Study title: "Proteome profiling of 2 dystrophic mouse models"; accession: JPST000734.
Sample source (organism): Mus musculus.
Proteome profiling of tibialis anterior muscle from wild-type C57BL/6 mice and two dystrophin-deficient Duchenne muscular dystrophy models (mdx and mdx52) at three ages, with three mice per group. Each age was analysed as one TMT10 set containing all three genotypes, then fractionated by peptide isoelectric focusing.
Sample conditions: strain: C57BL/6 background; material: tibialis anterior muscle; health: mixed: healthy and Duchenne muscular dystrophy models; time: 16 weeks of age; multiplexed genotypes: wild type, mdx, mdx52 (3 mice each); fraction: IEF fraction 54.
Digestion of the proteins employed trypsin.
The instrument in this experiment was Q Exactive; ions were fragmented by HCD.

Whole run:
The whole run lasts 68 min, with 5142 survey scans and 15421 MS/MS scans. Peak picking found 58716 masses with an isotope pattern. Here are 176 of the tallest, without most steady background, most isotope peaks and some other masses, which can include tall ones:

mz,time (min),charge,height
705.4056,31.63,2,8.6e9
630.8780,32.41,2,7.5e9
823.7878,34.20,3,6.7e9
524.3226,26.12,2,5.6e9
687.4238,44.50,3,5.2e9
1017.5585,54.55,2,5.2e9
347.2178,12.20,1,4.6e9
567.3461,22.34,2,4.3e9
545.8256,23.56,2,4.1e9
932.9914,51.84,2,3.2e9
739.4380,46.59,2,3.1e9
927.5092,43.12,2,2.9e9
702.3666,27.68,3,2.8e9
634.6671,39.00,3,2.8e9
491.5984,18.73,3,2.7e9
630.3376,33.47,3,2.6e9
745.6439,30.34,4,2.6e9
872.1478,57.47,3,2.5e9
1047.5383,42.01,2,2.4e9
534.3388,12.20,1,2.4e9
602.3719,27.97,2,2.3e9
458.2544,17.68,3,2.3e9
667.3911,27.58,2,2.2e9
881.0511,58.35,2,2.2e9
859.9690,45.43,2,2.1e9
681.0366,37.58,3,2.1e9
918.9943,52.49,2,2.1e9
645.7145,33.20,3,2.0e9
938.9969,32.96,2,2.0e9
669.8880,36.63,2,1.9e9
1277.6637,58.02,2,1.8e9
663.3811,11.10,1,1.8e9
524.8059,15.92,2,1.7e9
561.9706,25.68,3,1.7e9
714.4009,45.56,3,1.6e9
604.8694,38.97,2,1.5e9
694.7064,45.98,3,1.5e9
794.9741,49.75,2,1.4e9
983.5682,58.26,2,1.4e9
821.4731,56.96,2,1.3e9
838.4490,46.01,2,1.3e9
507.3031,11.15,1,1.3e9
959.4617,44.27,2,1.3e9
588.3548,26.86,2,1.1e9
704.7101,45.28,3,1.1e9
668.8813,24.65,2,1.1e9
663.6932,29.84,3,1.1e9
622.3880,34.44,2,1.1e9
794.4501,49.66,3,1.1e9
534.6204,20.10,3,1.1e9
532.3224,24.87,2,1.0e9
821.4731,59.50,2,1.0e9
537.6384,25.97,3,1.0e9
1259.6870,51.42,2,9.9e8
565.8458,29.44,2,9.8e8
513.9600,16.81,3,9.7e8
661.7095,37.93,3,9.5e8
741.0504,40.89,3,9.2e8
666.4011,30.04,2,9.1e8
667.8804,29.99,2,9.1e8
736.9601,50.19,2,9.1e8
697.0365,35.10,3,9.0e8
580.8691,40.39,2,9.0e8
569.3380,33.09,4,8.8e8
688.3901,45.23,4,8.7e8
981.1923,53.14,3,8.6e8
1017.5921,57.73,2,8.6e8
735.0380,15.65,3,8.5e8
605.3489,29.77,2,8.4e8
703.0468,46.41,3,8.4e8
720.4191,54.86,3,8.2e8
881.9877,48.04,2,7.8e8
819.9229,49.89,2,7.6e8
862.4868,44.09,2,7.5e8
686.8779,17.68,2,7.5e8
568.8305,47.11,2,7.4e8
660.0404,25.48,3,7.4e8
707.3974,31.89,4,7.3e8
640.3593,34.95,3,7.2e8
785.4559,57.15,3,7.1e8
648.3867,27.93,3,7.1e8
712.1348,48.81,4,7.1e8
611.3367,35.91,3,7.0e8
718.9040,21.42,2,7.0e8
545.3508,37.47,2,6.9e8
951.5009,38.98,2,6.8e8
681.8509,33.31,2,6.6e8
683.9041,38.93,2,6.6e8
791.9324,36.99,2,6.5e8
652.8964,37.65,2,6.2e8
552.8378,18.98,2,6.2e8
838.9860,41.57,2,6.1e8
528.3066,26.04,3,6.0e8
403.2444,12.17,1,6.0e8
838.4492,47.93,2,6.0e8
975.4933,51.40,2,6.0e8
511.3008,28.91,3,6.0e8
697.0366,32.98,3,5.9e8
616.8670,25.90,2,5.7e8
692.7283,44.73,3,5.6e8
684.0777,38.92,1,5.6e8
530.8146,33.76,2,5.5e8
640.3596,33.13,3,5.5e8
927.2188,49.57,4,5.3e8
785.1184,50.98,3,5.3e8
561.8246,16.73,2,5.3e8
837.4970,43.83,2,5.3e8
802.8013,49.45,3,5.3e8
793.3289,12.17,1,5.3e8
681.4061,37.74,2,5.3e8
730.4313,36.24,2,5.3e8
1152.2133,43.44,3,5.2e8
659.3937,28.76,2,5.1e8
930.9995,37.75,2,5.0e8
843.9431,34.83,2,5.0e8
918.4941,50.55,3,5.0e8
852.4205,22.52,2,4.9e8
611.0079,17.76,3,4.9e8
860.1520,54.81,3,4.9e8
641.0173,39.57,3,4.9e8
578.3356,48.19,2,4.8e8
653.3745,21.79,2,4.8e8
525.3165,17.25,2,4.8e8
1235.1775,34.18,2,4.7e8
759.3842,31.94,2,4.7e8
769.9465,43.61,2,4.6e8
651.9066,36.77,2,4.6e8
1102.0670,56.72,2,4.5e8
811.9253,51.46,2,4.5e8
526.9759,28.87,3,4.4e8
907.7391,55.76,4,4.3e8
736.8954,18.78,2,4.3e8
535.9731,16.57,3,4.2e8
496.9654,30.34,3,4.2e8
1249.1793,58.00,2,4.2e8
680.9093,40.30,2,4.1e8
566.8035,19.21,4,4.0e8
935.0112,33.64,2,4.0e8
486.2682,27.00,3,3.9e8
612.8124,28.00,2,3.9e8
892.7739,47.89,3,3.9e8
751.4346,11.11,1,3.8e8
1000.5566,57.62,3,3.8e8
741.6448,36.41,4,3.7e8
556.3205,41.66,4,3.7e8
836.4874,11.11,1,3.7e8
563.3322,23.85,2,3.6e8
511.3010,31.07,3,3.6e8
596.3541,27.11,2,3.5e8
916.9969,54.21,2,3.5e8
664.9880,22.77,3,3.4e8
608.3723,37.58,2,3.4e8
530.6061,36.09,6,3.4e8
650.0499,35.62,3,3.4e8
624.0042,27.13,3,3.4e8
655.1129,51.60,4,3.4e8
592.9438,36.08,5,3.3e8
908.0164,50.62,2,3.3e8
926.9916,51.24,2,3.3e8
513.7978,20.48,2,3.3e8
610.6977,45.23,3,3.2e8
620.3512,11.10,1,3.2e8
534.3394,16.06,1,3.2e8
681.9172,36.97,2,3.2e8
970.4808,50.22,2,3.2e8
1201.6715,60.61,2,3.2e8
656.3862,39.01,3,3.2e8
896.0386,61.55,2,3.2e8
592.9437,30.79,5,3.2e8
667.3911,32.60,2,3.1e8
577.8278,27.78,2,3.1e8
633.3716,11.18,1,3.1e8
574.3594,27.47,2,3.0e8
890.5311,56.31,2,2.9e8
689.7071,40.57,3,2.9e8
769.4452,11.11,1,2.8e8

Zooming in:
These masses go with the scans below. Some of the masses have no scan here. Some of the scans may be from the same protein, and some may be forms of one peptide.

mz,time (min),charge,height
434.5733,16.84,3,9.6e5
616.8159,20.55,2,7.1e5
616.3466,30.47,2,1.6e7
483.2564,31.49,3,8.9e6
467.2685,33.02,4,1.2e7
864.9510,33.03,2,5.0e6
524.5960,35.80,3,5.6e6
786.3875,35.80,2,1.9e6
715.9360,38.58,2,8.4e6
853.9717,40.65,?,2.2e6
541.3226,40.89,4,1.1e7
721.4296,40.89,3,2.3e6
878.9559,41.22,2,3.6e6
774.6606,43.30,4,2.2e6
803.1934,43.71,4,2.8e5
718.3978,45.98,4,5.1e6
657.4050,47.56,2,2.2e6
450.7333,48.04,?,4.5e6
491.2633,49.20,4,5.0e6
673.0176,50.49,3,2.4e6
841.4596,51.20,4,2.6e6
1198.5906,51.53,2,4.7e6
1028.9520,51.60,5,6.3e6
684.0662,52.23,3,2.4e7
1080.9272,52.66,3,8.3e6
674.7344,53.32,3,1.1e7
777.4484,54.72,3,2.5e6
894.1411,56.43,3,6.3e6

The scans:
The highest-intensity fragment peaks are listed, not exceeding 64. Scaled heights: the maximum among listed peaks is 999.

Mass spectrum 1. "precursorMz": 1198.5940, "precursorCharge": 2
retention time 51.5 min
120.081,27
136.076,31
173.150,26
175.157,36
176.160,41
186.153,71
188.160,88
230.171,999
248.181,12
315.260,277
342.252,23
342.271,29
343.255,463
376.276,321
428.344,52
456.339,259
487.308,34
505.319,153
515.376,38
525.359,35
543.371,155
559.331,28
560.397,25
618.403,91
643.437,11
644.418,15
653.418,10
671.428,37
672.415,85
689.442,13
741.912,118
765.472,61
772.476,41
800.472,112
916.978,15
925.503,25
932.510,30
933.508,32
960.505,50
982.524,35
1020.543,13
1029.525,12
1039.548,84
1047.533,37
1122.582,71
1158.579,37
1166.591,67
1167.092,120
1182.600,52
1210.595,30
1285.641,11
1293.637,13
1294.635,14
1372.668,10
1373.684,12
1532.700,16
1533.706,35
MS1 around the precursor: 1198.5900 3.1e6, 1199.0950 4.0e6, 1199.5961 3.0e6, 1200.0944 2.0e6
Identified fragments:
y1	376.276
y2	505.319
y3	618.403
y4	765.472
y5	925.503
y6	982.524
y7	1039.548
b1	343.255
b2	456.339
b3	543.371
b4	671.428
b5	800.472
b6	960.505
b7	1047.533
b8	1210.595
y2-H2O	487.308
y8-CH4SO	1122.582
y9-CH4SO	1285.641
y11-CH4SO	1532.700
b3-H2O	525.359
b4-H2O	653.418
b7-H2O	1029.525
b9-CH4SO	1293.637
a1	315.260
a2	428.344
a3	515.376
a4	643.437
a5	772.476
a6	932.510
a8	1182.600
prec-CH4SO 2+	1166.591
Imm-F	120.081
Imm-Y	136.076
tag ion	230.171
a6 isotope	933.508
prec-CH4SO 2+ isotope	1167.092
b9-CH4SO isotope	1294.635
Possible sequences:
- [+229.1629]-LLSQQ[+0.9840]C[+57.0215]SYM[+15.9949]GGC[+57.0215]FLEK[+229.1629] (75%)
- [+229.1629]-LLSQ[+0.9840]QC[+57.0215]SYM[+15.9949]GGC[+57.0215]FLEK[+229.1629] (20%)
Protein: Sarcalumenin (Srl, Q7TQ48)

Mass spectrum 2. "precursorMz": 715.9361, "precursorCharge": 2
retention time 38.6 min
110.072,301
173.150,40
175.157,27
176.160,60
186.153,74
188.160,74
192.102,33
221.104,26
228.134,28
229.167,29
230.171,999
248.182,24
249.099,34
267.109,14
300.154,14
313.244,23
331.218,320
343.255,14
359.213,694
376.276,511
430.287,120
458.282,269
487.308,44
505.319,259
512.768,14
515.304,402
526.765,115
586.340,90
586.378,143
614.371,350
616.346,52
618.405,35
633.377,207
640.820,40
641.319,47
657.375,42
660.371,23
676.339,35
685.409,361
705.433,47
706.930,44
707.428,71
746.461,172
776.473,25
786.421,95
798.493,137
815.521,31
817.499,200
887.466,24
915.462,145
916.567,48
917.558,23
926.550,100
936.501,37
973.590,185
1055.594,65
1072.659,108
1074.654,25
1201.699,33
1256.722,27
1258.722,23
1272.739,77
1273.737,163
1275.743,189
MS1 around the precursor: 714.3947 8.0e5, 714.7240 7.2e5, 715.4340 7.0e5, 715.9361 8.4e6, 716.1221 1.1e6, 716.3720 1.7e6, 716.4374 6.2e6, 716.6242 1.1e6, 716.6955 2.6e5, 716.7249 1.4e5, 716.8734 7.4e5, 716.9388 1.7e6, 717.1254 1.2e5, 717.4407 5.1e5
Identified fragments:
y1	376.276
y2	505.319
y3	633.377
y4	746.461
y5	817.499
y6	916.567
y7	973.590
y8	1072.659
b1	359.213
b2	458.282
b3	515.304
b4	614.371
b5	685.409
b6	798.493
b7	926.550
b8	1055.594
y3-NH3	616.346
a1	331.218
a2	430.287
a3	487.308
a4	586.378
prec-H2O 2+	706.930
prec-NH3 2+	707.428
GVA internal	228.134
tag ion	230.171
Possible sequences:
- [+229.1629]-EVGVALQEK[+229.1629] (99%)
Protein: Aldo-keto reductase family 1 member B1 (Akr1b1, P45376)

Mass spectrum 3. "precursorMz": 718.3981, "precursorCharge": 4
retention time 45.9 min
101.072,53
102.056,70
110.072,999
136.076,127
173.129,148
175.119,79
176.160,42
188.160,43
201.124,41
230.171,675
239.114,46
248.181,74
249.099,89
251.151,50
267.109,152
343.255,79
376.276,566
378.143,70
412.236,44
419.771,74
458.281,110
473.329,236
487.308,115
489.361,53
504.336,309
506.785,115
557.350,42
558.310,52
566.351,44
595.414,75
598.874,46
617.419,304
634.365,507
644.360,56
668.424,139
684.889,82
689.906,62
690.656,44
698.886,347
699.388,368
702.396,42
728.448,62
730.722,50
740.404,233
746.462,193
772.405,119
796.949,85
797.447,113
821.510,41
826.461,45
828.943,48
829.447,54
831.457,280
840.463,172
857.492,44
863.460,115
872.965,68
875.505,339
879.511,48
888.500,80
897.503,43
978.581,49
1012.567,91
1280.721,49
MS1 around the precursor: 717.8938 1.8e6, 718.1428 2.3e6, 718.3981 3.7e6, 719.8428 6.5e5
Identified fragments:
y1	376.276
y2	504.336
y3	617.419
y4	746.462
y5	875.505
y6	1012.567
y6 2+	506.785
b1	343.255
b5 2+	419.771
b9 2+	634.365
b10 2+	698.886
b11 2+	772.405
b12 2+	828.943
y2-NH3	487.308
y4-H2O	728.448
y5-H2O	857.492
b3-NH3	595.414
b5-NH3	821.510
b13-H2O 2+	863.460
LS-CO internal	173.129
LS internal	201.124
HE-CO internal	239.114
HE-H2O internal	249.099
LH internal	251.151
HE internal	267.109
Imm-Q	101.072
Imm-E	102.056
Imm-H	110.072
tag ion	230.171
b10 2+ isotope	699.388
b12 2+ isotope	829.447
Possible sequences:
- [+229.1629]-ILRPELSNDEM[+15.9949]LSLHEELQK[+229.1629] isolated at M+2 (99%)
Protein: Sorting nexin-14 (Snx14, G3UX33)

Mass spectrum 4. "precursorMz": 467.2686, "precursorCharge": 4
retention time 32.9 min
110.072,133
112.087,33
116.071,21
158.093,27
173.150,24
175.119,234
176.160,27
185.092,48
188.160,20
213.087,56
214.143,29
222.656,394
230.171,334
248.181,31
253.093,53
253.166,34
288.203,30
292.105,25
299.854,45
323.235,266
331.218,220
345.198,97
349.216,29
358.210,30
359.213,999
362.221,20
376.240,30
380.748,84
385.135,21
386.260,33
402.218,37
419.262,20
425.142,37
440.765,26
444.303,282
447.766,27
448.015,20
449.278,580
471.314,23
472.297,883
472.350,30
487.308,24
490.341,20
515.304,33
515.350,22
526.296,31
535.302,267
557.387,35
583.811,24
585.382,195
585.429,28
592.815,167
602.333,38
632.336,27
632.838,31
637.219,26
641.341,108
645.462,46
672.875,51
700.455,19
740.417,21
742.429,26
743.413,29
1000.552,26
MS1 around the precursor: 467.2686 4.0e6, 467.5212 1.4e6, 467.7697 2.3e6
Identified fragments:
y1	175.119
y3	645.462
y3 2+	323.235
y4 2+	380.748
y5 2+	449.278
y5 3+	299.854
y7 2+	535.302
y8 2+	592.815
y9 2+	641.341
b1	359.213
b2	472.297
b3	585.382
y1-NH3	158.093
y2-NH3	515.350
y5-NH3 2+	440.765
y7-H2O 2+	526.296
y8-H2O 2+	583.811
y9-H2O 2+	632.336
a1	331.218
a2	444.303
a3	557.387
PD-CO internal	185.092
PD internal	213.087
DH internal	253.093
PDGD internal	385.135
DGDH internal	425.142
PDGDHD internal	637.219
Imm-H	110.072
Imm-R-NH3	112.087
tag ion	230.171
y9-H2O 2+ isotope	632.838
Possible sequences:
- [+229.1629]-EILPDGDHDLK[+229.1629]R (99%)
Protein: Fructose-bisphosphate aldolase A (Aldoa, P05064) (or a close relative)

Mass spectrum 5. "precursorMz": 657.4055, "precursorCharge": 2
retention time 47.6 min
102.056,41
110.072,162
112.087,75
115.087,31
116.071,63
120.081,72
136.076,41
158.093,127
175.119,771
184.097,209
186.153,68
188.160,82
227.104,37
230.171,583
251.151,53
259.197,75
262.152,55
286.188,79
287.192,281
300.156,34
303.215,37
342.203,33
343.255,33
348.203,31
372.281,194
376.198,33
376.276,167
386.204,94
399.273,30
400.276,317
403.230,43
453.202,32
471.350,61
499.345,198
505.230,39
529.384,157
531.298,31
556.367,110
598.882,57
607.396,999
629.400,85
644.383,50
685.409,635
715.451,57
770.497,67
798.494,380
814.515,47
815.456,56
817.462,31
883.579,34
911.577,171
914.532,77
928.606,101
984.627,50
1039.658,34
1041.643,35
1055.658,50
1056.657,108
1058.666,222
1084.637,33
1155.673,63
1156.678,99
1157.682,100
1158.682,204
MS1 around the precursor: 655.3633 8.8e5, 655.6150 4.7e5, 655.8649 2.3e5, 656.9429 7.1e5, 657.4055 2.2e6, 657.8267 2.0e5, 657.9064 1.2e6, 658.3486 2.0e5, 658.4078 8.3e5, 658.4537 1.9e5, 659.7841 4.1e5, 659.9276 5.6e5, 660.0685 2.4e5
Identified fragments:
y1	175.119
y2	403.230
y4	629.400
y6	815.456
y7	914.532
b1	287.192
b2	400.276
b3	499.345
b4	556.367
b5	685.409
b6	798.494
b7	911.577
y1-NH3	158.093
y2-NH3	386.204
a1	259.197
a2	372.281
a3	471.350
a6	770.497
a7	883.579
GEI internal	300.156
IK[+100.0160] internal	342.203
Imm-E	102.056
Imm-R-NH3	112.087
tag ion	230.171
Possible sequences:
- [+229.1629]-GLVGEIIK[+100.0160]R (90%)
Protein: Nucleoside diphosphate kinase B (Nme2, Q01768) (or a close relative)

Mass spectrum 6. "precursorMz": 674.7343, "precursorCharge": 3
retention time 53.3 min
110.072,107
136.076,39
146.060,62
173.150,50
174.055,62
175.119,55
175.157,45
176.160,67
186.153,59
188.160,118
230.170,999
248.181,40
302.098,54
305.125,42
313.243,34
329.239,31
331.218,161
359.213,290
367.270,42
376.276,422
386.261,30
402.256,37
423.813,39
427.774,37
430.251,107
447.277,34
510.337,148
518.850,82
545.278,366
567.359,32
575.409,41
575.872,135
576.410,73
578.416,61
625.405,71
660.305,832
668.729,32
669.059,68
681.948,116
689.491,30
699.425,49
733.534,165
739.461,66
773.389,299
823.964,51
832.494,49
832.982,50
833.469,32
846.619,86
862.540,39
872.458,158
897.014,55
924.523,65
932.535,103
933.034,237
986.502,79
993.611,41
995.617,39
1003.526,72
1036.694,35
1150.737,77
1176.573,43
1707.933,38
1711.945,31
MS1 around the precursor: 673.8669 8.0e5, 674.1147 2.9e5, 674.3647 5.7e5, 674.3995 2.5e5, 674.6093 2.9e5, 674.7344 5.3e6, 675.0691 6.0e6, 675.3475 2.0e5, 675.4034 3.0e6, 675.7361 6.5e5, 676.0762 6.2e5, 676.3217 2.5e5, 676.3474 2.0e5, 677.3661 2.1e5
Identified fragments:
y1	376.276
y2	733.534
y2 2+	367.270
y3	846.619
y3 2+	423.813
y4	1036.694
y4 2+	518.850
y5	1150.737
y5 2+	575.872
y6 2+	625.405
y7 2+	681.948
y8 2+	739.461
y10 2+	832.494
b1	359.213
b2	430.251
b3	545.278
b4	660.305
b5	773.389
b6	872.458
b7	986.502
b8	1176.573
b10 2+	823.964
y4-NH3 2+	510.337
y5-NH3 2+	567.359
a1	331.218
a2	402.256
prec-H2O 3+	668.729
prec-NH3 3+	669.059
ADD internal	302.098
NW[+3.9949] internal	305.125
tag ion	230.170
Possible sequences:
- [+229.1629]-EADDIVNW[+3.9949]LK[+229.1629]K[+229.1629] (90%)
Protein: Protein disulfide-isomerase (P4hb, P09103)

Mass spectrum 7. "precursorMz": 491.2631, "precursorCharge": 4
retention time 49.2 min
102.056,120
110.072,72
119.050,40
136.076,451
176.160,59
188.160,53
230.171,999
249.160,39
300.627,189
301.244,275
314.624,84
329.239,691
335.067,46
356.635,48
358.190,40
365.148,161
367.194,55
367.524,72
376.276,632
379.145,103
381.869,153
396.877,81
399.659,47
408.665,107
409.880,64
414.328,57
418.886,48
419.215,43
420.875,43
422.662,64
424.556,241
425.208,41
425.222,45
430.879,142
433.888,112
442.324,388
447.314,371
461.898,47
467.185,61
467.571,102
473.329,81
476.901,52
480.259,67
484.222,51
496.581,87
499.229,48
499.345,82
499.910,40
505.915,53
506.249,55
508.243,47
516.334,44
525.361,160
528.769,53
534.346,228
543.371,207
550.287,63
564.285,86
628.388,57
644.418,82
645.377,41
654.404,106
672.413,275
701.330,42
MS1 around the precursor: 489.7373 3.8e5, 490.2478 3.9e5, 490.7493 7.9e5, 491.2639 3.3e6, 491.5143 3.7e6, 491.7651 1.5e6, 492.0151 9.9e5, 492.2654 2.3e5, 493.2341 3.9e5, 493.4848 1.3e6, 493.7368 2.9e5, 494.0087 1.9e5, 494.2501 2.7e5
Identified fragments:
y1	376.276
y2	447.314
y3	534.346
y4	701.330
y8 2+	564.285
b1	329.239
b2	442.324
b3	543.371
b4	672.413
y3-H2O	516.334
y7-NH3 2+	499.229
b3-H2O	525.361
b4-H2O	654.404
a1	301.244
a2	414.328
a4	644.418
Imm-E	102.056
Imm-Y	136.076
tag ion	230.171
Possible sequences:
- [+229.1629]-VITEYLNAQESAK[+229.1629] plus a calcium ion in place of two protons (+37.947 Da), site not determined (90%)
Protein: Staphylococcal nuclease domain-containing protein 1 (Snd1, Q78PY7)

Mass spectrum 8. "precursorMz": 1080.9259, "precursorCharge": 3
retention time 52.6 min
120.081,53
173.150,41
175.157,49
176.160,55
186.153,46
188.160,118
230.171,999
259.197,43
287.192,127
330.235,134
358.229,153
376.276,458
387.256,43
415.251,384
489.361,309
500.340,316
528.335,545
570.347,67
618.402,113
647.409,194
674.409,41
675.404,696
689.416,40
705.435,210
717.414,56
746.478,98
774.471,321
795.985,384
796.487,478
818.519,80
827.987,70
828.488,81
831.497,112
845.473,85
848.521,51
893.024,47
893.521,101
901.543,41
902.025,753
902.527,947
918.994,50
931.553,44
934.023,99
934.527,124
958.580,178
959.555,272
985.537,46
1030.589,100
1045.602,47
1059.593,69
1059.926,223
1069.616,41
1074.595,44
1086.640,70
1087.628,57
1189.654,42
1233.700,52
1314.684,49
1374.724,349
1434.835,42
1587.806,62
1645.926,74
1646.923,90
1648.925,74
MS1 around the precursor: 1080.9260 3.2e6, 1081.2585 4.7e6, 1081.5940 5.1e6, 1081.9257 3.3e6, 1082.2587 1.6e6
Identified fragments:
y1	376.276
y2	489.361
y3	618.402
y4	705.435
y5	818.519
y10 2+	827.987
y12 2+	934.023
b1	287.192
b2	358.229
b3	415.251
b4	528.335
b5	675.404
b6	774.471
b7	831.497
b8	959.555
b9	1030.589
b13	1374.724
y7-CH4SO	958.580
y8-CH4SO	1086.640
y9-CH4SO	1233.700
y10-CH4SO 2+	795.985
y12-CH4SO 2+	902.025
a1	259.197
a2	330.235
a3	387.256
a4	500.340
a5	647.409
a6	746.478
a8	931.553
prec-CH4SO 3+	1059.593
PDK[+229.1629] internal	570.347
PDK[+229.1629]F internal	717.414
PDK[+229.1629]FQ internal	845.473
Imm-F	120.081
tag ion	230.171
y10-CH4SO 2+ isotope	796.487
y10 2+ isotope	828.488
y12-CH4SO 2+ isotope	902.527
y12 2+ isotope	934.527
prec-CH4SO 3+ isotope	1059.926
Possible sequences:
- [+229.1629]-GAGLFVGQAGTADPDK[+229.1629]FQGM[+15.9949]ISELK[+229.1629] (99%)
Protein: Collagen alpha-1(XVIII) chain (Col18a1, P39061)

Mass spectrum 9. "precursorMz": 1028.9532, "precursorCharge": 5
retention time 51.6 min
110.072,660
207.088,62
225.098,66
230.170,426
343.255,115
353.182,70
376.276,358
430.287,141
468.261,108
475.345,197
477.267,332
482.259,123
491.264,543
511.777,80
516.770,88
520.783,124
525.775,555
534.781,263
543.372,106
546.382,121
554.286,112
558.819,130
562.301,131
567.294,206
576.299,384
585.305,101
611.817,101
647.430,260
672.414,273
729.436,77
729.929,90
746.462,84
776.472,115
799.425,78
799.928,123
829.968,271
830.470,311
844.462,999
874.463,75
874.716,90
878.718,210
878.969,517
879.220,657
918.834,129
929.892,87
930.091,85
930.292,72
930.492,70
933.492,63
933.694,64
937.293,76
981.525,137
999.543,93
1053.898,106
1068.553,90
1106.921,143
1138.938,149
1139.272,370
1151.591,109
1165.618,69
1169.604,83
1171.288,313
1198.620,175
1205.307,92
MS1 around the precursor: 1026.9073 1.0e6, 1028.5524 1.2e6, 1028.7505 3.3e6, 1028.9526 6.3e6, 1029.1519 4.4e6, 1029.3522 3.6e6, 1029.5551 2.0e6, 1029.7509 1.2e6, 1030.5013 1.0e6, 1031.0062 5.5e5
Identified fragments:
y1	376.276
b1	343.255
b2	430.287
b3	543.372
b4	672.414
b5	729.436
b6	844.462
b7	981.525
b7 2+	491.264
b8	1068.553
b8 2+	534.781
b9	1169.604
b9 2+	585.305
b7-H2O 2+	482.259
b8-H2O 2+	525.775
b9-H2O	1151.591
b9-H2O 2+	576.299
HS-H2O internal	207.088
HS internal	225.098
PPSA internal	353.182
Imm-H	110.072
tag ion	230.170
Possible sequences:
- [+229.1629]-LSLEGDHSTPPSAYGSVK[+229.1629]PYTN[+0.9840]FDAERDALNIETAVK[+229.1629]TK[+229.1629] isolated at M+1 (40%)
- [+229.1629]-LSLEGDHSTPPSAYGSVK[+229.1629]PYTNFDAERDALN[+0.9840]IETAVK[+229.1629]TK[+229.1629] isolated at M+1 (40%)
- [+229.1629]-LSLEGDHSTPPSAYGSVK[+229.1629]PYTNFDAERDALNIETAVK[+229.1629]TK[+229.1629] isolated at M+2 (5%)
Protein: Annexin A2 (Anxa2, P07356)

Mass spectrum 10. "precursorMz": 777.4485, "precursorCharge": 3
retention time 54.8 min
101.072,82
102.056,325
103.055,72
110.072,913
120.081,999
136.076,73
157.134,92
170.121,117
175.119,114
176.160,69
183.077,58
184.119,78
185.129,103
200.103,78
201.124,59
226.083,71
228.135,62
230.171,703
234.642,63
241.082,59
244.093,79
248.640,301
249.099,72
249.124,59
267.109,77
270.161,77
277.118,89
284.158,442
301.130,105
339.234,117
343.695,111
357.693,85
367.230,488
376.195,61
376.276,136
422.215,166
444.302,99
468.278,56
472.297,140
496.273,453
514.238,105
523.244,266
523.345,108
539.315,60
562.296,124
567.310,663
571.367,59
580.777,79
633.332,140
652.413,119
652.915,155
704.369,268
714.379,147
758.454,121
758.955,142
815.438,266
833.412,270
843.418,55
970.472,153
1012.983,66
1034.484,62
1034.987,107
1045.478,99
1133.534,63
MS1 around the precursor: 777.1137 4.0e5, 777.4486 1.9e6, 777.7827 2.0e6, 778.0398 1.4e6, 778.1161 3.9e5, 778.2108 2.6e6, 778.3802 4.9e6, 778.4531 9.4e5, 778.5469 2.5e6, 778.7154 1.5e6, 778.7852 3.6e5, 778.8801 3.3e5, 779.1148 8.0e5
Identified fragments: none
Possible sequences: unidentified

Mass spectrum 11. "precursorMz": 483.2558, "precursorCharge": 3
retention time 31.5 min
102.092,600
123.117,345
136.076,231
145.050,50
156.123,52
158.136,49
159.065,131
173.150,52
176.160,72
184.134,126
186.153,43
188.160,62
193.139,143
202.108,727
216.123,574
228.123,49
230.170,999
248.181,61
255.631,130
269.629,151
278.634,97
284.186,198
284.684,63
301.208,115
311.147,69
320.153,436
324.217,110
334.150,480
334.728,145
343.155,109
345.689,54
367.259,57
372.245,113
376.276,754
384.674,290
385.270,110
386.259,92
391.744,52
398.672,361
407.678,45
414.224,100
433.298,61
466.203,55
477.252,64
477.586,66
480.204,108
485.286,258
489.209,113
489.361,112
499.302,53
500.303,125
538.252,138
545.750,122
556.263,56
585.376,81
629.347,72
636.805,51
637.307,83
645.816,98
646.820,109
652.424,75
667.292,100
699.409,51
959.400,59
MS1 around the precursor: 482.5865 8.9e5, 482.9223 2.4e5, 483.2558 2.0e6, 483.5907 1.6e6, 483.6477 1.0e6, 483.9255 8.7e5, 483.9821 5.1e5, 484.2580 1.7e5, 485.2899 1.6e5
Identified fragments:
y1	376.276
y2	489.361
y3	652.424
b1	301.208
b2	372.245
b3	500.303
b4	667.292
b6	959.400
prec-H2O 3+	477.252
Imm-Y	136.076
tag ion	230.170
prec-H2O 3+ isotope	477.586
Possible sequences:
- [+229.1629]-AAQEEYIK[+229.1629] and a calcium ion in place of two protons (+37.947 Da), position not fixed by the fragments (90%)
Protein: Fructose-bisphosphate aldolase A (Aldoa, P05064)

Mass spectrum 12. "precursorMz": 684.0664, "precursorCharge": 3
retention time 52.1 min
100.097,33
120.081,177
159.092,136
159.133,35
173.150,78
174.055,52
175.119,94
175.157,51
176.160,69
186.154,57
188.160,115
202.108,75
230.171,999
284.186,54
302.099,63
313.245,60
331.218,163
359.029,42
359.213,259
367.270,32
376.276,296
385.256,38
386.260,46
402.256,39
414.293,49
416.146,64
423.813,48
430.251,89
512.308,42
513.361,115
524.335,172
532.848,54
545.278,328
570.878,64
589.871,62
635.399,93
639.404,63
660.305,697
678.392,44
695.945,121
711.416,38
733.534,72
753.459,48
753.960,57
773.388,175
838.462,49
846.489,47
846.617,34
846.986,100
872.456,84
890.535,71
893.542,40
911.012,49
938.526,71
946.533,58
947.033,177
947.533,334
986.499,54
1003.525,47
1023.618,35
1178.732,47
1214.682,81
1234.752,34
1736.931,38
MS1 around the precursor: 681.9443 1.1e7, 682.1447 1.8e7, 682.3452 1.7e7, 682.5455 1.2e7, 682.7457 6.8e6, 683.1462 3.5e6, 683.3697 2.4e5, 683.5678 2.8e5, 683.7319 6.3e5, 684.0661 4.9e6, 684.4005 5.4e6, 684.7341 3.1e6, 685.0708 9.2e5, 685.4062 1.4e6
Relative to scan 6, the neutral mass is about 28.00 Da heavier. Shared peaks include that scan's b5, b6, b7, y1, y2, y2 2+, y3 and y3 2+. Moved by the same mass, divided by the ion's charge: that scan's y4 2+ to 532.848, y5 to 1178.732, y5 2+ to 589.871, y6 2+ to 639.404, y7 2+ to 695.945.
Identified fragments:
y1	376.276
y2	733.534
y2 2+	367.270
y3	846.617
y3 2+	423.813
y4 2+	532.848
y5	1178.732
y5 2+	589.871
y6 2+	639.404
y7 2+	695.945
y8 2+	753.459
y10 2+	846.489
b1	359.213
b2	430.251
b3	545.278
b4	660.305
b5	773.388
b6	872.456
b7	986.499
y4-NH3 2+	524.335
a1	331.218
a2	402.256
prec-NH3 3+	678.392
ADD internal	302.099
Imm-W	159.092
tag ion	230.171
y8 2+ isotope	753.960
Possible sequences:
- [+229.1629]-EADDIVNW[+31.9898]LK[+229.1629]K[+229.1629] (90%)
Protein: Protein disulfide-isomerase (P4hb, P09103)

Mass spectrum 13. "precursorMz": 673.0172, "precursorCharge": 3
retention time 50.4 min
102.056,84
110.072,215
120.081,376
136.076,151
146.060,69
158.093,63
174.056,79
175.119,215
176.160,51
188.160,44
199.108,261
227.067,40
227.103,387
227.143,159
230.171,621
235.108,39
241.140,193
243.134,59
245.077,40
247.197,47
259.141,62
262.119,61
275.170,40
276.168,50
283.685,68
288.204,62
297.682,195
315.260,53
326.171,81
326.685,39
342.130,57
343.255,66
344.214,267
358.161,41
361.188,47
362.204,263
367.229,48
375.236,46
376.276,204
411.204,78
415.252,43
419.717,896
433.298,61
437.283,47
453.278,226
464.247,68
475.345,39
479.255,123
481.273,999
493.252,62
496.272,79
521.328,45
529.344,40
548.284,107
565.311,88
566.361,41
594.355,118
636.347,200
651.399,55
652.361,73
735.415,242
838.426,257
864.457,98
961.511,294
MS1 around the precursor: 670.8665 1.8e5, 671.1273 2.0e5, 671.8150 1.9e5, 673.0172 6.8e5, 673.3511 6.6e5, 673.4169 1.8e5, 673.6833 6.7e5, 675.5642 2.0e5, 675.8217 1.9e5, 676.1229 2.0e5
Identified fragments:
y1	175.119
y2	276.168
y3	375.236
y4	565.311
y5	636.347
y6	735.415
y7	864.457
y8	961.511
b1	344.214
b2	481.273
b2 2+	241.140
b3	594.355
b3 2+	297.682
b4 2+	362.204
b5	838.426
b5 2+	419.717
b6 2+	493.252
y1-NH3	158.093
y2-NH3	259.141
y4-NH3	548.284
b2-NH3	464.247
b5-NH3 2+	411.204
a2	453.278
a3	566.361
PE-CO internal	199.108
ED-H2O internal	227.067
PE internal	227.103
IE internal	243.134
ED internal	245.077
AW[+3.9949] internal	262.119
PEV internal	326.171
IED internal	358.161
VAW[+3.9949] internal	361.188
Imm-E	102.056
Imm-H	110.072
Imm-F	120.081
tag ion	230.171
Possible sequences:
- [+229.1629]-NHIEDFAPEVAW[+3.9949]VTR (90%)
Protein: Bifunctional glutamate/proline--tRNA ligase (Eprs1, Q8CGC7)

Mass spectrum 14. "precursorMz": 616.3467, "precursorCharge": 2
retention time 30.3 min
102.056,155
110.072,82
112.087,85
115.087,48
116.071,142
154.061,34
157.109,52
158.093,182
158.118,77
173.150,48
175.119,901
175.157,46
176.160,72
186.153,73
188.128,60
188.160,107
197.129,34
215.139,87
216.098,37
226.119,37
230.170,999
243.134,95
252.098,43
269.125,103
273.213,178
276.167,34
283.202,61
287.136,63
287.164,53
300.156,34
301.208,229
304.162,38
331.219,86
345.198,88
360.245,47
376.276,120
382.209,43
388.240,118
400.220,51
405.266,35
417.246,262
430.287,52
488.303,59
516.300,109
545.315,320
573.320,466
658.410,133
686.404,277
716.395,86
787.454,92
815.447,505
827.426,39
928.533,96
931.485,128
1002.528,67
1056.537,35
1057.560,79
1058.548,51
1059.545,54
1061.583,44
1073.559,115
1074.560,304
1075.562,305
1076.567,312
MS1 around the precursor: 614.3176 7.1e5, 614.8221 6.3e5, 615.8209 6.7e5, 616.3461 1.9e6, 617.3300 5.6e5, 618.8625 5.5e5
Identified fragments:
y1	175.119
y2	304.162
y3	417.246
y6	716.395
y8	931.485
b1	301.208
b2	388.240
b3	516.300
b4	573.320
b5	686.404
b6	815.447
b7	928.533
y1-H2O	157.109
y1-NH3	158.093
y2-NH3	287.136
y3-NH3	400.220
y7-NH3	827.426
a1	273.213
a2	360.245
a3	488.303
a5	658.410
a6	787.454
LE-CO internal	215.139
SQ internal	216.098
LE internal	243.134
GLE internal	300.156
Imm-E	102.056
Imm-R-NH3	112.087
tag ion	230.170
Possible sequences:
- [+229.1629]-ASQGLELER (99%)
Protein: Collagen alpha-1(XVIII) chain (Col18a1, P39061)

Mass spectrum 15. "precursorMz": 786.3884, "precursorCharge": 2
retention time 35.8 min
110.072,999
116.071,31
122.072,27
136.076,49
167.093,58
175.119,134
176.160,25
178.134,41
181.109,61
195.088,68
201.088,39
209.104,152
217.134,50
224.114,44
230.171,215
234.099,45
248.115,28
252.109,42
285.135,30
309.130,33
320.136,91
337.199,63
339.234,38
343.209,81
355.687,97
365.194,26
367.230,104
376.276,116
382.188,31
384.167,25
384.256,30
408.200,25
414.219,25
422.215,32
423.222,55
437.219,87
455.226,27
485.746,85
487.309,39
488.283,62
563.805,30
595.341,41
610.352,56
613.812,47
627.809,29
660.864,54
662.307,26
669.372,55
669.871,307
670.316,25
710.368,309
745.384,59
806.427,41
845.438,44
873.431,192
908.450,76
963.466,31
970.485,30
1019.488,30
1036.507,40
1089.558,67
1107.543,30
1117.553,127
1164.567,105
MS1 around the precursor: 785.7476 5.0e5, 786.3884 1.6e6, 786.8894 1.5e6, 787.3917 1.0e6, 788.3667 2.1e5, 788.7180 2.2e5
Identified fragments:
y4	455.226
b1	367.230
b2	595.341
b3	710.368
b4	873.431
b5	970.485
b5 2+	485.746
b6	1117.553
b7 2+	627.809
y4-H2O	437.219
a1	339.234
a4	845.438
a6	1089.558
HA-CO internal	181.109
AE internal	201.088
HA internal	209.104
FH internal	285.135
PFH internal	382.188
Imm-H	110.072
Imm-Y	136.076
tag ion	230.171
Possible sequences:
- [+229.1629]-HK[+100.0160]DYPFHAEV (90%)
Protein: Aldo-keto reductase family 1 member B1 (Akr1b1, P45376)

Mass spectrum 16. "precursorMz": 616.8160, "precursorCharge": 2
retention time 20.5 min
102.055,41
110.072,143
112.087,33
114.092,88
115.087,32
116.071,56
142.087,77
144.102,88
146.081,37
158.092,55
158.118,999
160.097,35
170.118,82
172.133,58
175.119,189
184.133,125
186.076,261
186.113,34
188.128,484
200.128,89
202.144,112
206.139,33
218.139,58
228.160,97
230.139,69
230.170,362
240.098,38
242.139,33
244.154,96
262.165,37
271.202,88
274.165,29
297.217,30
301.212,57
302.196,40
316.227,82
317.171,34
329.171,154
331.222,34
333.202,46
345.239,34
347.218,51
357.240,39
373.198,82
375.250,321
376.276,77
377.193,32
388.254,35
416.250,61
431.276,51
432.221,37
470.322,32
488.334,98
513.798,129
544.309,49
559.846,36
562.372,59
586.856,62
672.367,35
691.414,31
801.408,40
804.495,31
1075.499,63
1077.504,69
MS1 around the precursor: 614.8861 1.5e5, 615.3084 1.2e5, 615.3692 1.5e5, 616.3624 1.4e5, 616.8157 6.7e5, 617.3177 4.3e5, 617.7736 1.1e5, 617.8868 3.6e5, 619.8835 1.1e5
Identified fragments: none
Possible sequences: unidentified

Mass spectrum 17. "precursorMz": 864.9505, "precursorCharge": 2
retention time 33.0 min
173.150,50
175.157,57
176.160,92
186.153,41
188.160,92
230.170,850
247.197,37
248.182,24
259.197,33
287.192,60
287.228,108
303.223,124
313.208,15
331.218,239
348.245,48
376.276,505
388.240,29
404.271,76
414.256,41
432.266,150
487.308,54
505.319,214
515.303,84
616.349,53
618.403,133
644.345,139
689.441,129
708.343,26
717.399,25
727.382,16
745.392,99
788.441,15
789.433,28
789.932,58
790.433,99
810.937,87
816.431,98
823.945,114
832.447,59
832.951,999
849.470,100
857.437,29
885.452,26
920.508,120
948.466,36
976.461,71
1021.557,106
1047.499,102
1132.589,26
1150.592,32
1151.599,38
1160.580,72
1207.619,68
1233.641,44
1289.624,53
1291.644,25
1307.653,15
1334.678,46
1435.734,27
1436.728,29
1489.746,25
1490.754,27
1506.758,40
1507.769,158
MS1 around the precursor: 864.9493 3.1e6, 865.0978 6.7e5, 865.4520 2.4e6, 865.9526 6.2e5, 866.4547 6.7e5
Identified fragments:
y1	376.276
y2	505.319
y3	618.403
y4	689.441
y5	849.470
y6	920.508
y7	1021.557
y8	1150.592
b1	331.218
b2	432.266
b4	708.343
y2-H2O	487.308
y5-NH3	832.447
y8-H2O	1132.589
y9-CH4SO	1233.641
y10-CH4SO	1334.678
b2-H2O	414.256
b3-CH4SO	515.303
b4-CH4SO	644.345
b5-CH4SO	745.392
b6-CH4SO	816.431
b7-CH4SO	976.461
b8-CH4SO	1047.499
b9-CH4SO	1160.580
b10-CH4SO	1289.624
a1	303.223
a2	404.271
prec-CH4SO 2+	832.951
tag ion	230.170
y8 isotope	1151.599
Possible sequences:
- [+229.1629]-TTM[+15.9949]ETAC[+57.0215]ALEK[+229.1629] (99%)
Protein: F-box only protein 22 (Fbxo22, Q78JE5)

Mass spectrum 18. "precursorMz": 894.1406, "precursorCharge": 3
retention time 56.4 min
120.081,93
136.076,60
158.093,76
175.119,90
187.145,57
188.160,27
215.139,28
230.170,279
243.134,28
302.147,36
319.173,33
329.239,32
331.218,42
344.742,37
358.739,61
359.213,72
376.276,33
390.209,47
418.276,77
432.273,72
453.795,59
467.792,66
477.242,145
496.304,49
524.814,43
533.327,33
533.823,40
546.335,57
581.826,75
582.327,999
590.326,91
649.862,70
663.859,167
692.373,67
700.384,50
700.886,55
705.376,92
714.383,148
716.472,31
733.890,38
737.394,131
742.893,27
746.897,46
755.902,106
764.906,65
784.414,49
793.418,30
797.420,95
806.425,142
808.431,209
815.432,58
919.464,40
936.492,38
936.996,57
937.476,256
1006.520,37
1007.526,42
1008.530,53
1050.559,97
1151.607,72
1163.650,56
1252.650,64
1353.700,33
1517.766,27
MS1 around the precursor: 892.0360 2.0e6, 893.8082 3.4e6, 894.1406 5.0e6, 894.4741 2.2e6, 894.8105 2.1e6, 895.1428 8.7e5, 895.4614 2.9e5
Identified fragments:
y1	175.119
y3	319.173
y4	390.209
y5	477.242
y6	590.326
y7	737.394
y8	808.431
y9	937.476
y10	1050.559
y11	1151.607
y12	1252.650
y13	1353.700
b1	359.213
b2	716.472
b2 2+	358.739
b3 2+	432.273
b4 2+	467.792
b5 2+	496.304
b6 2+	524.814
b7	1163.650
b7 2+	582.327
b8 2+	663.859
b9 2+	714.383
b10 2+	764.906
b11 2+	815.432
b13 2+	936.492
y1-NH3	158.093
y3-NH3	302.147
y9-H2O	919.464
b9-H2O 2+	705.376
b10-H2O 2+	755.902
b11-H2O 2+	806.425
a1	331.218
TI-CO internal	187.145
TI internal	215.139
IE internal	243.134
Imm-F	120.081
Imm-Y	136.076
tag ion	230.170
b13 2+ isotope	936.996
Possible sequences:
- [+229.1629]-EK[+229.1629]FAGGDYTTTIEAFISASGR isolated at M+1 (99%)
Protein: Bifunctional glutamate/proline--tRNA ligase (Eprs1, Q8CGC7)

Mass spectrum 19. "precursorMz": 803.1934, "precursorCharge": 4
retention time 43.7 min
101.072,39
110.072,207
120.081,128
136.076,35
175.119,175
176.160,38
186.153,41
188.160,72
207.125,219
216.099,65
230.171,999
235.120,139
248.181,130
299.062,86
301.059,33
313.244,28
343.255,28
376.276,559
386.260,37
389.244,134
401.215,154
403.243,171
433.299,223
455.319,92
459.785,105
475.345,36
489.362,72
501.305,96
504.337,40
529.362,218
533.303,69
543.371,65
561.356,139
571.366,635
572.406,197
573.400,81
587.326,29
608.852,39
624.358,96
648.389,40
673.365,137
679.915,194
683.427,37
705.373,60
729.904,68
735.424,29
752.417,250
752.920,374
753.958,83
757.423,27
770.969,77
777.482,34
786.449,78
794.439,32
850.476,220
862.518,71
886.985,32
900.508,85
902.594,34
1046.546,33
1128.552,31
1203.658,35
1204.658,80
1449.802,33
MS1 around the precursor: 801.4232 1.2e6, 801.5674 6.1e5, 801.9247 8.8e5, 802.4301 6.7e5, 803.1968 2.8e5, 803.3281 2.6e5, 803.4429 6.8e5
Identified fragments:
y1	376.276
y2	475.345
y5 2+	529.362
y7 2+	679.915
y10 2+	850.476
b1	343.255
b2	571.366
b4 2+	403.243
b5 2+	459.785
b6 2+	533.303
b9 2+	705.373
y4-NH3	683.427
a2	543.371
Imm-Q	101.072
Imm-H	110.072
tag ion	230.171
Possible sequences:
- [+229.1629]-IK[+100.0160]PHLM[+15.9949]SQEVPEDWDK[+229.1629]QPVK[+229.1629] isolated at M+2 (90%)
Protein: Protein disulfide-isomerase (P4hb, P09103)

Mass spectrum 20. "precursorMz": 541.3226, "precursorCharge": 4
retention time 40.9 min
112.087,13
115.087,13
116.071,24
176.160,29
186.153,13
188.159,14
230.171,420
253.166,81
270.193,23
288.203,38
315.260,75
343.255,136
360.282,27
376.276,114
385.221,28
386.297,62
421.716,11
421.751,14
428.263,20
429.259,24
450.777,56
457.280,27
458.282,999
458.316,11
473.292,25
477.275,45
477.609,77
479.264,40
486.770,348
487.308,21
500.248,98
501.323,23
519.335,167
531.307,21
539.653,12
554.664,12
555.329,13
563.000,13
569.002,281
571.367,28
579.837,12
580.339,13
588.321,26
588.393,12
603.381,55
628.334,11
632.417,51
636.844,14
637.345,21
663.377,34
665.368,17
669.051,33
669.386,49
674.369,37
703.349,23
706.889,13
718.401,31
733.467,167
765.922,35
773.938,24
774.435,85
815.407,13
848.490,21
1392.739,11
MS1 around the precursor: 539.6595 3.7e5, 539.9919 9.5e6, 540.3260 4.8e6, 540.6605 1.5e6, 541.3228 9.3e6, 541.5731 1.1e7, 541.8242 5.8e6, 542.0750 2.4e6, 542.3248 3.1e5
Identified fragments:
y1	376.276
y2	519.335
y3	632.417
y4	733.467
y5	848.490
y6 2+	603.381
y8 2+	718.401
y9 3+	531.307
y10 3+	569.002
b1	343.255
b2	458.282
b3	571.367
b5 2+	421.751
b6 2+	479.264
b8 3+	477.275
y2-H2O	501.323
b8-NH3 2+	706.889
a1	315.260
LR internal	270.193
DLR internal	385.221
DK[+229.1629] internal	473.292
DLRD internal	500.248
DDK[+229.1629] internal	588.321
DDK[+229.1629]D internal	703.349
Imm-R-NH3	112.087
tag ion	230.171
b8 3+ isotope	477.609
Possible sequences:
- [+229.1629]-LDLRDDK[+229.1629]DTIE[+14.0157]K[+229.1629] (90%)
Protein: Ras-related C3 botulinum toxin substrate 1 (Rac1, P63001) (or a close relative)

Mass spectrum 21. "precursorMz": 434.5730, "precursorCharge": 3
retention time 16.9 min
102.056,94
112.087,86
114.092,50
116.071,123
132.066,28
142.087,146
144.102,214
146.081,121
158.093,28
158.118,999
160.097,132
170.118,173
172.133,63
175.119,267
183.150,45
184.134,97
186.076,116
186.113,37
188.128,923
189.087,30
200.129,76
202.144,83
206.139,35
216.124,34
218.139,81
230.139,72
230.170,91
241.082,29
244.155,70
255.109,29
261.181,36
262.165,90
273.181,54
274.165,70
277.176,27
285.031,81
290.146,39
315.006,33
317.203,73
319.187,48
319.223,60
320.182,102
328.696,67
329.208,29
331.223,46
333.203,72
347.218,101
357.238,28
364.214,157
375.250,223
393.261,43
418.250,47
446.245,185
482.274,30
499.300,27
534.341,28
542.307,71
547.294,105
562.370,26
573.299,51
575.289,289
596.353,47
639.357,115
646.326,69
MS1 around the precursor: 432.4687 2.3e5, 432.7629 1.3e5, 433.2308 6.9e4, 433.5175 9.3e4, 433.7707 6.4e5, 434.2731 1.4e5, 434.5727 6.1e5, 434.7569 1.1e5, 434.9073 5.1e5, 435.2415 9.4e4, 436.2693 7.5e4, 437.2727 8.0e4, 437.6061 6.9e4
Identified fragments:
y1	175.119
y2	290.146
y5 2+	328.696
y6 2+	364.214
b1	317.203
b2	446.245
b3	575.289
b4	646.326
y1-NH3	158.093
y4-NH3	542.307
y5-NH3	639.357
y5-NH3 2+	320.182
a2	418.250
a3	547.294
PLRD internal	482.274
Imm-E	102.056
Imm-R-NH3	112.087
tag ion	230.170
Possible sequences:
- [+229.1629]-SEEAPLRDR (99%)
Protein: Sarcalumenin (Srl, Q7TQ48)

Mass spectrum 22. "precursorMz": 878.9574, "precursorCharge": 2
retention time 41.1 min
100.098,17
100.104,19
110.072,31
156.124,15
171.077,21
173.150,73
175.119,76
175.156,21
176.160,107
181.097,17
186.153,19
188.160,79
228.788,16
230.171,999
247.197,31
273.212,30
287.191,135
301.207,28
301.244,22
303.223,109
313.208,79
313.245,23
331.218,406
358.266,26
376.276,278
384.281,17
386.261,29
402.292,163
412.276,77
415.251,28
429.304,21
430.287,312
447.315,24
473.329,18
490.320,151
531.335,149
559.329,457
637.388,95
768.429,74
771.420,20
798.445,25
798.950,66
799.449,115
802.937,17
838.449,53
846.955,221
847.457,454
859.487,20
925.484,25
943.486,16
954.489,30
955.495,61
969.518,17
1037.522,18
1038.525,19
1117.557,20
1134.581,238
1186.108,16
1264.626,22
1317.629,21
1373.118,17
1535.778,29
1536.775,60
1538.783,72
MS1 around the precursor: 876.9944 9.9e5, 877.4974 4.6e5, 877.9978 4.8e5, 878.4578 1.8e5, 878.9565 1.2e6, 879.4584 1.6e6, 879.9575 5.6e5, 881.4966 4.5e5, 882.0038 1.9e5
Identified fragments:
y1	376.276
y2	490.320
y3	637.388
y4	768.429
y6	954.489
b1	331.218
b2	430.287
b3	559.329
y1-H2O	358.266
y8-CH4SO	1134.581
b2-H2O	412.276
b7-CH4SO	925.484
b10-CH4SO	1317.629
a1	303.223
a2	402.292
a3	531.335
prec-CH4SO 2+	846.955
tag ion	230.171
Possible sequences:
- [+229.1629]-TVEPM[+15.9949]GEMFNK[+229.1629] (99%)
Protein: Apolipoprotein A-IV (Apoa4, P06728)

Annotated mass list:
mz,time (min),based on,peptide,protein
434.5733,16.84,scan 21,[+229.1629]-SEEAPLRDR,Srl
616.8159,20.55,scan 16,no label,-
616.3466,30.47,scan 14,[+229.1629]-ASQGLELER,Col18a1
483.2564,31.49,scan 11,[+229.1629]-AAQEEYIK[+229.1629] with a calcium ion in place of two protons (+37.947 Da); the site is not settled,Aldoa
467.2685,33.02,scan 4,[+229.1629]-EILPDGDHDLK[+229.1629]R,Aldoa (or a close relative)
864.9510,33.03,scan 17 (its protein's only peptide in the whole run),[+229.1629]-TTM[+15.9949]ETAC[+57.0215]ALEK[+229.1629],Fbxo22 (rests on one peptide)
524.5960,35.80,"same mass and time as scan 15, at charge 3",[+229.1629]-HK[+100.0160]DYPFHAEV,Akr1b1
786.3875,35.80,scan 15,[+229.1629]-HK[+100.0160]DYPFHAEV,Akr1b1
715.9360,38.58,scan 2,[+229.1629]-EVGVALQEK[+229.1629],Akr1b1
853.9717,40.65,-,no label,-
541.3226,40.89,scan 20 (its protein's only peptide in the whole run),[+229.1629]-LDLRDDK[+229.1629]DTIE[+14.0157]K[+229.1629],Rac1 (or a close relative) (rests on one peptide)
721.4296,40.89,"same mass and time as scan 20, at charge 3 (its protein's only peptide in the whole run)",[+229.1629]-LDLRDDK[+229.1629]DTIE[+14.0157]K[+229.1629],Rac1 (or a close relative) (rests on one peptide)
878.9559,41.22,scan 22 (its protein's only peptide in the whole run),[+229.1629]-TVEPM[+15.9949]GEMFNK[+229.1629],Apoa4 (rests on one peptide)
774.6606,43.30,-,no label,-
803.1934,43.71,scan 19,[+229.1629]-IK[+100.0160]PHLM[+15.9949]SQEVPEDWDK[+229.1629]QPVK[+229.1629] isolated at M+2,P4hb
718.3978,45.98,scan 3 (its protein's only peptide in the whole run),[+229.1629]-ILRPELSNDEM[+15.9949]LSLHEELQK[+229.1629] isolated at M+2,Snx14 (rests on one peptide)
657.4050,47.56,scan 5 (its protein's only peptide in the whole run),[+229.1629]-GLVGEIIK[+100.0160]R,Nme2 (or a close relative) (rests on one peptide)
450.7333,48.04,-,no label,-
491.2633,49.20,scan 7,[+229.1629]-VITEYLNAQESAK[+229.1629] with a calcium ion in place of two protons (+37.947 Da); the site is not settled,Snd1
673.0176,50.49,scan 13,[+229.1629]-NHIEDFAPEVAW[+3.9949]VTR,Eprs1
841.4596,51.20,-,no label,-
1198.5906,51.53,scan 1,[+229.1629]-LLSQQ[+0.9840]C[+57.0215]SYM[+15.9949]GGC[+57.0215]FLEK[+229.1629] (site uncertain),Srl
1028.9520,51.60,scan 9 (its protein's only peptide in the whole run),[+229.1629]-LSLEGDHSTPPSAYGSVK[+229.1629]PYTN[+0.9840]FDAERDALNIETAVK[+229.1629]TK[+229.1629] isolated at M+1 (uncertain),Anxa2 (rests on one peptide)
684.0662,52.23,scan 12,[+229.1629]-EADDIVNW[+31.9898]LK[+229.1629]K[+229.1629],P4hb
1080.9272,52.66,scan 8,[+229.1629]-GAGLFVGQAGTADPDK[+229.1629]FQGM[+15.9949]ISELK[+229.1629],Col18a1
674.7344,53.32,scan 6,[+229.1629]-EADDIVNW[+3.9949]LK[+229.1629]K[+229.1629],P4hb
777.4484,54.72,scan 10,no label,-
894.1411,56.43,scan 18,[+229.1629]-EK[+229.1629]FAGGDYTTTIEAFISASGR isolated at M+1,Eprs1

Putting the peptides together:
- Scans 1 and 21: 2 peptides of Sarcalumenin (Srl, Q7TQ48). These scans cover residues 26-34 and 414-429 of its 472 residues.
- Scans 2 and 15: 2 peptides of Aldo-keto reductase family 1 member B1 (Akr1b1, P45376). These scans cover residues 54-62 and 307-316 of its 316 residues.
- Scans 4 and 11: 2 peptides of Fructose-bisphosphate aldolase A (Aldoa, P05064). These scans cover residues 190-201 and 323-330 of its 364 residues. 1 of the peptides could also come from a close relative.
- Scans 6, 12 and 19: 2 peptides of Protein disulfide-isomerase (P4hb, P09103). These scans cover residues 123-133 and 353-372 of its 509 residues.
- Scans 8 and 14: 2 peptides of Collagen alpha-1(XVIII) chain (Col18a1, P39061). These scans cover residues 642-675 of its 1774 residues.
- Scans 13 and 18: 2 peptides of Bifunctional glutamate/proline--tRNA ligase (Eprs1, Q8CGC7). These scans cover residues 1092-1106 and 1214-1234 of its 1512 residues.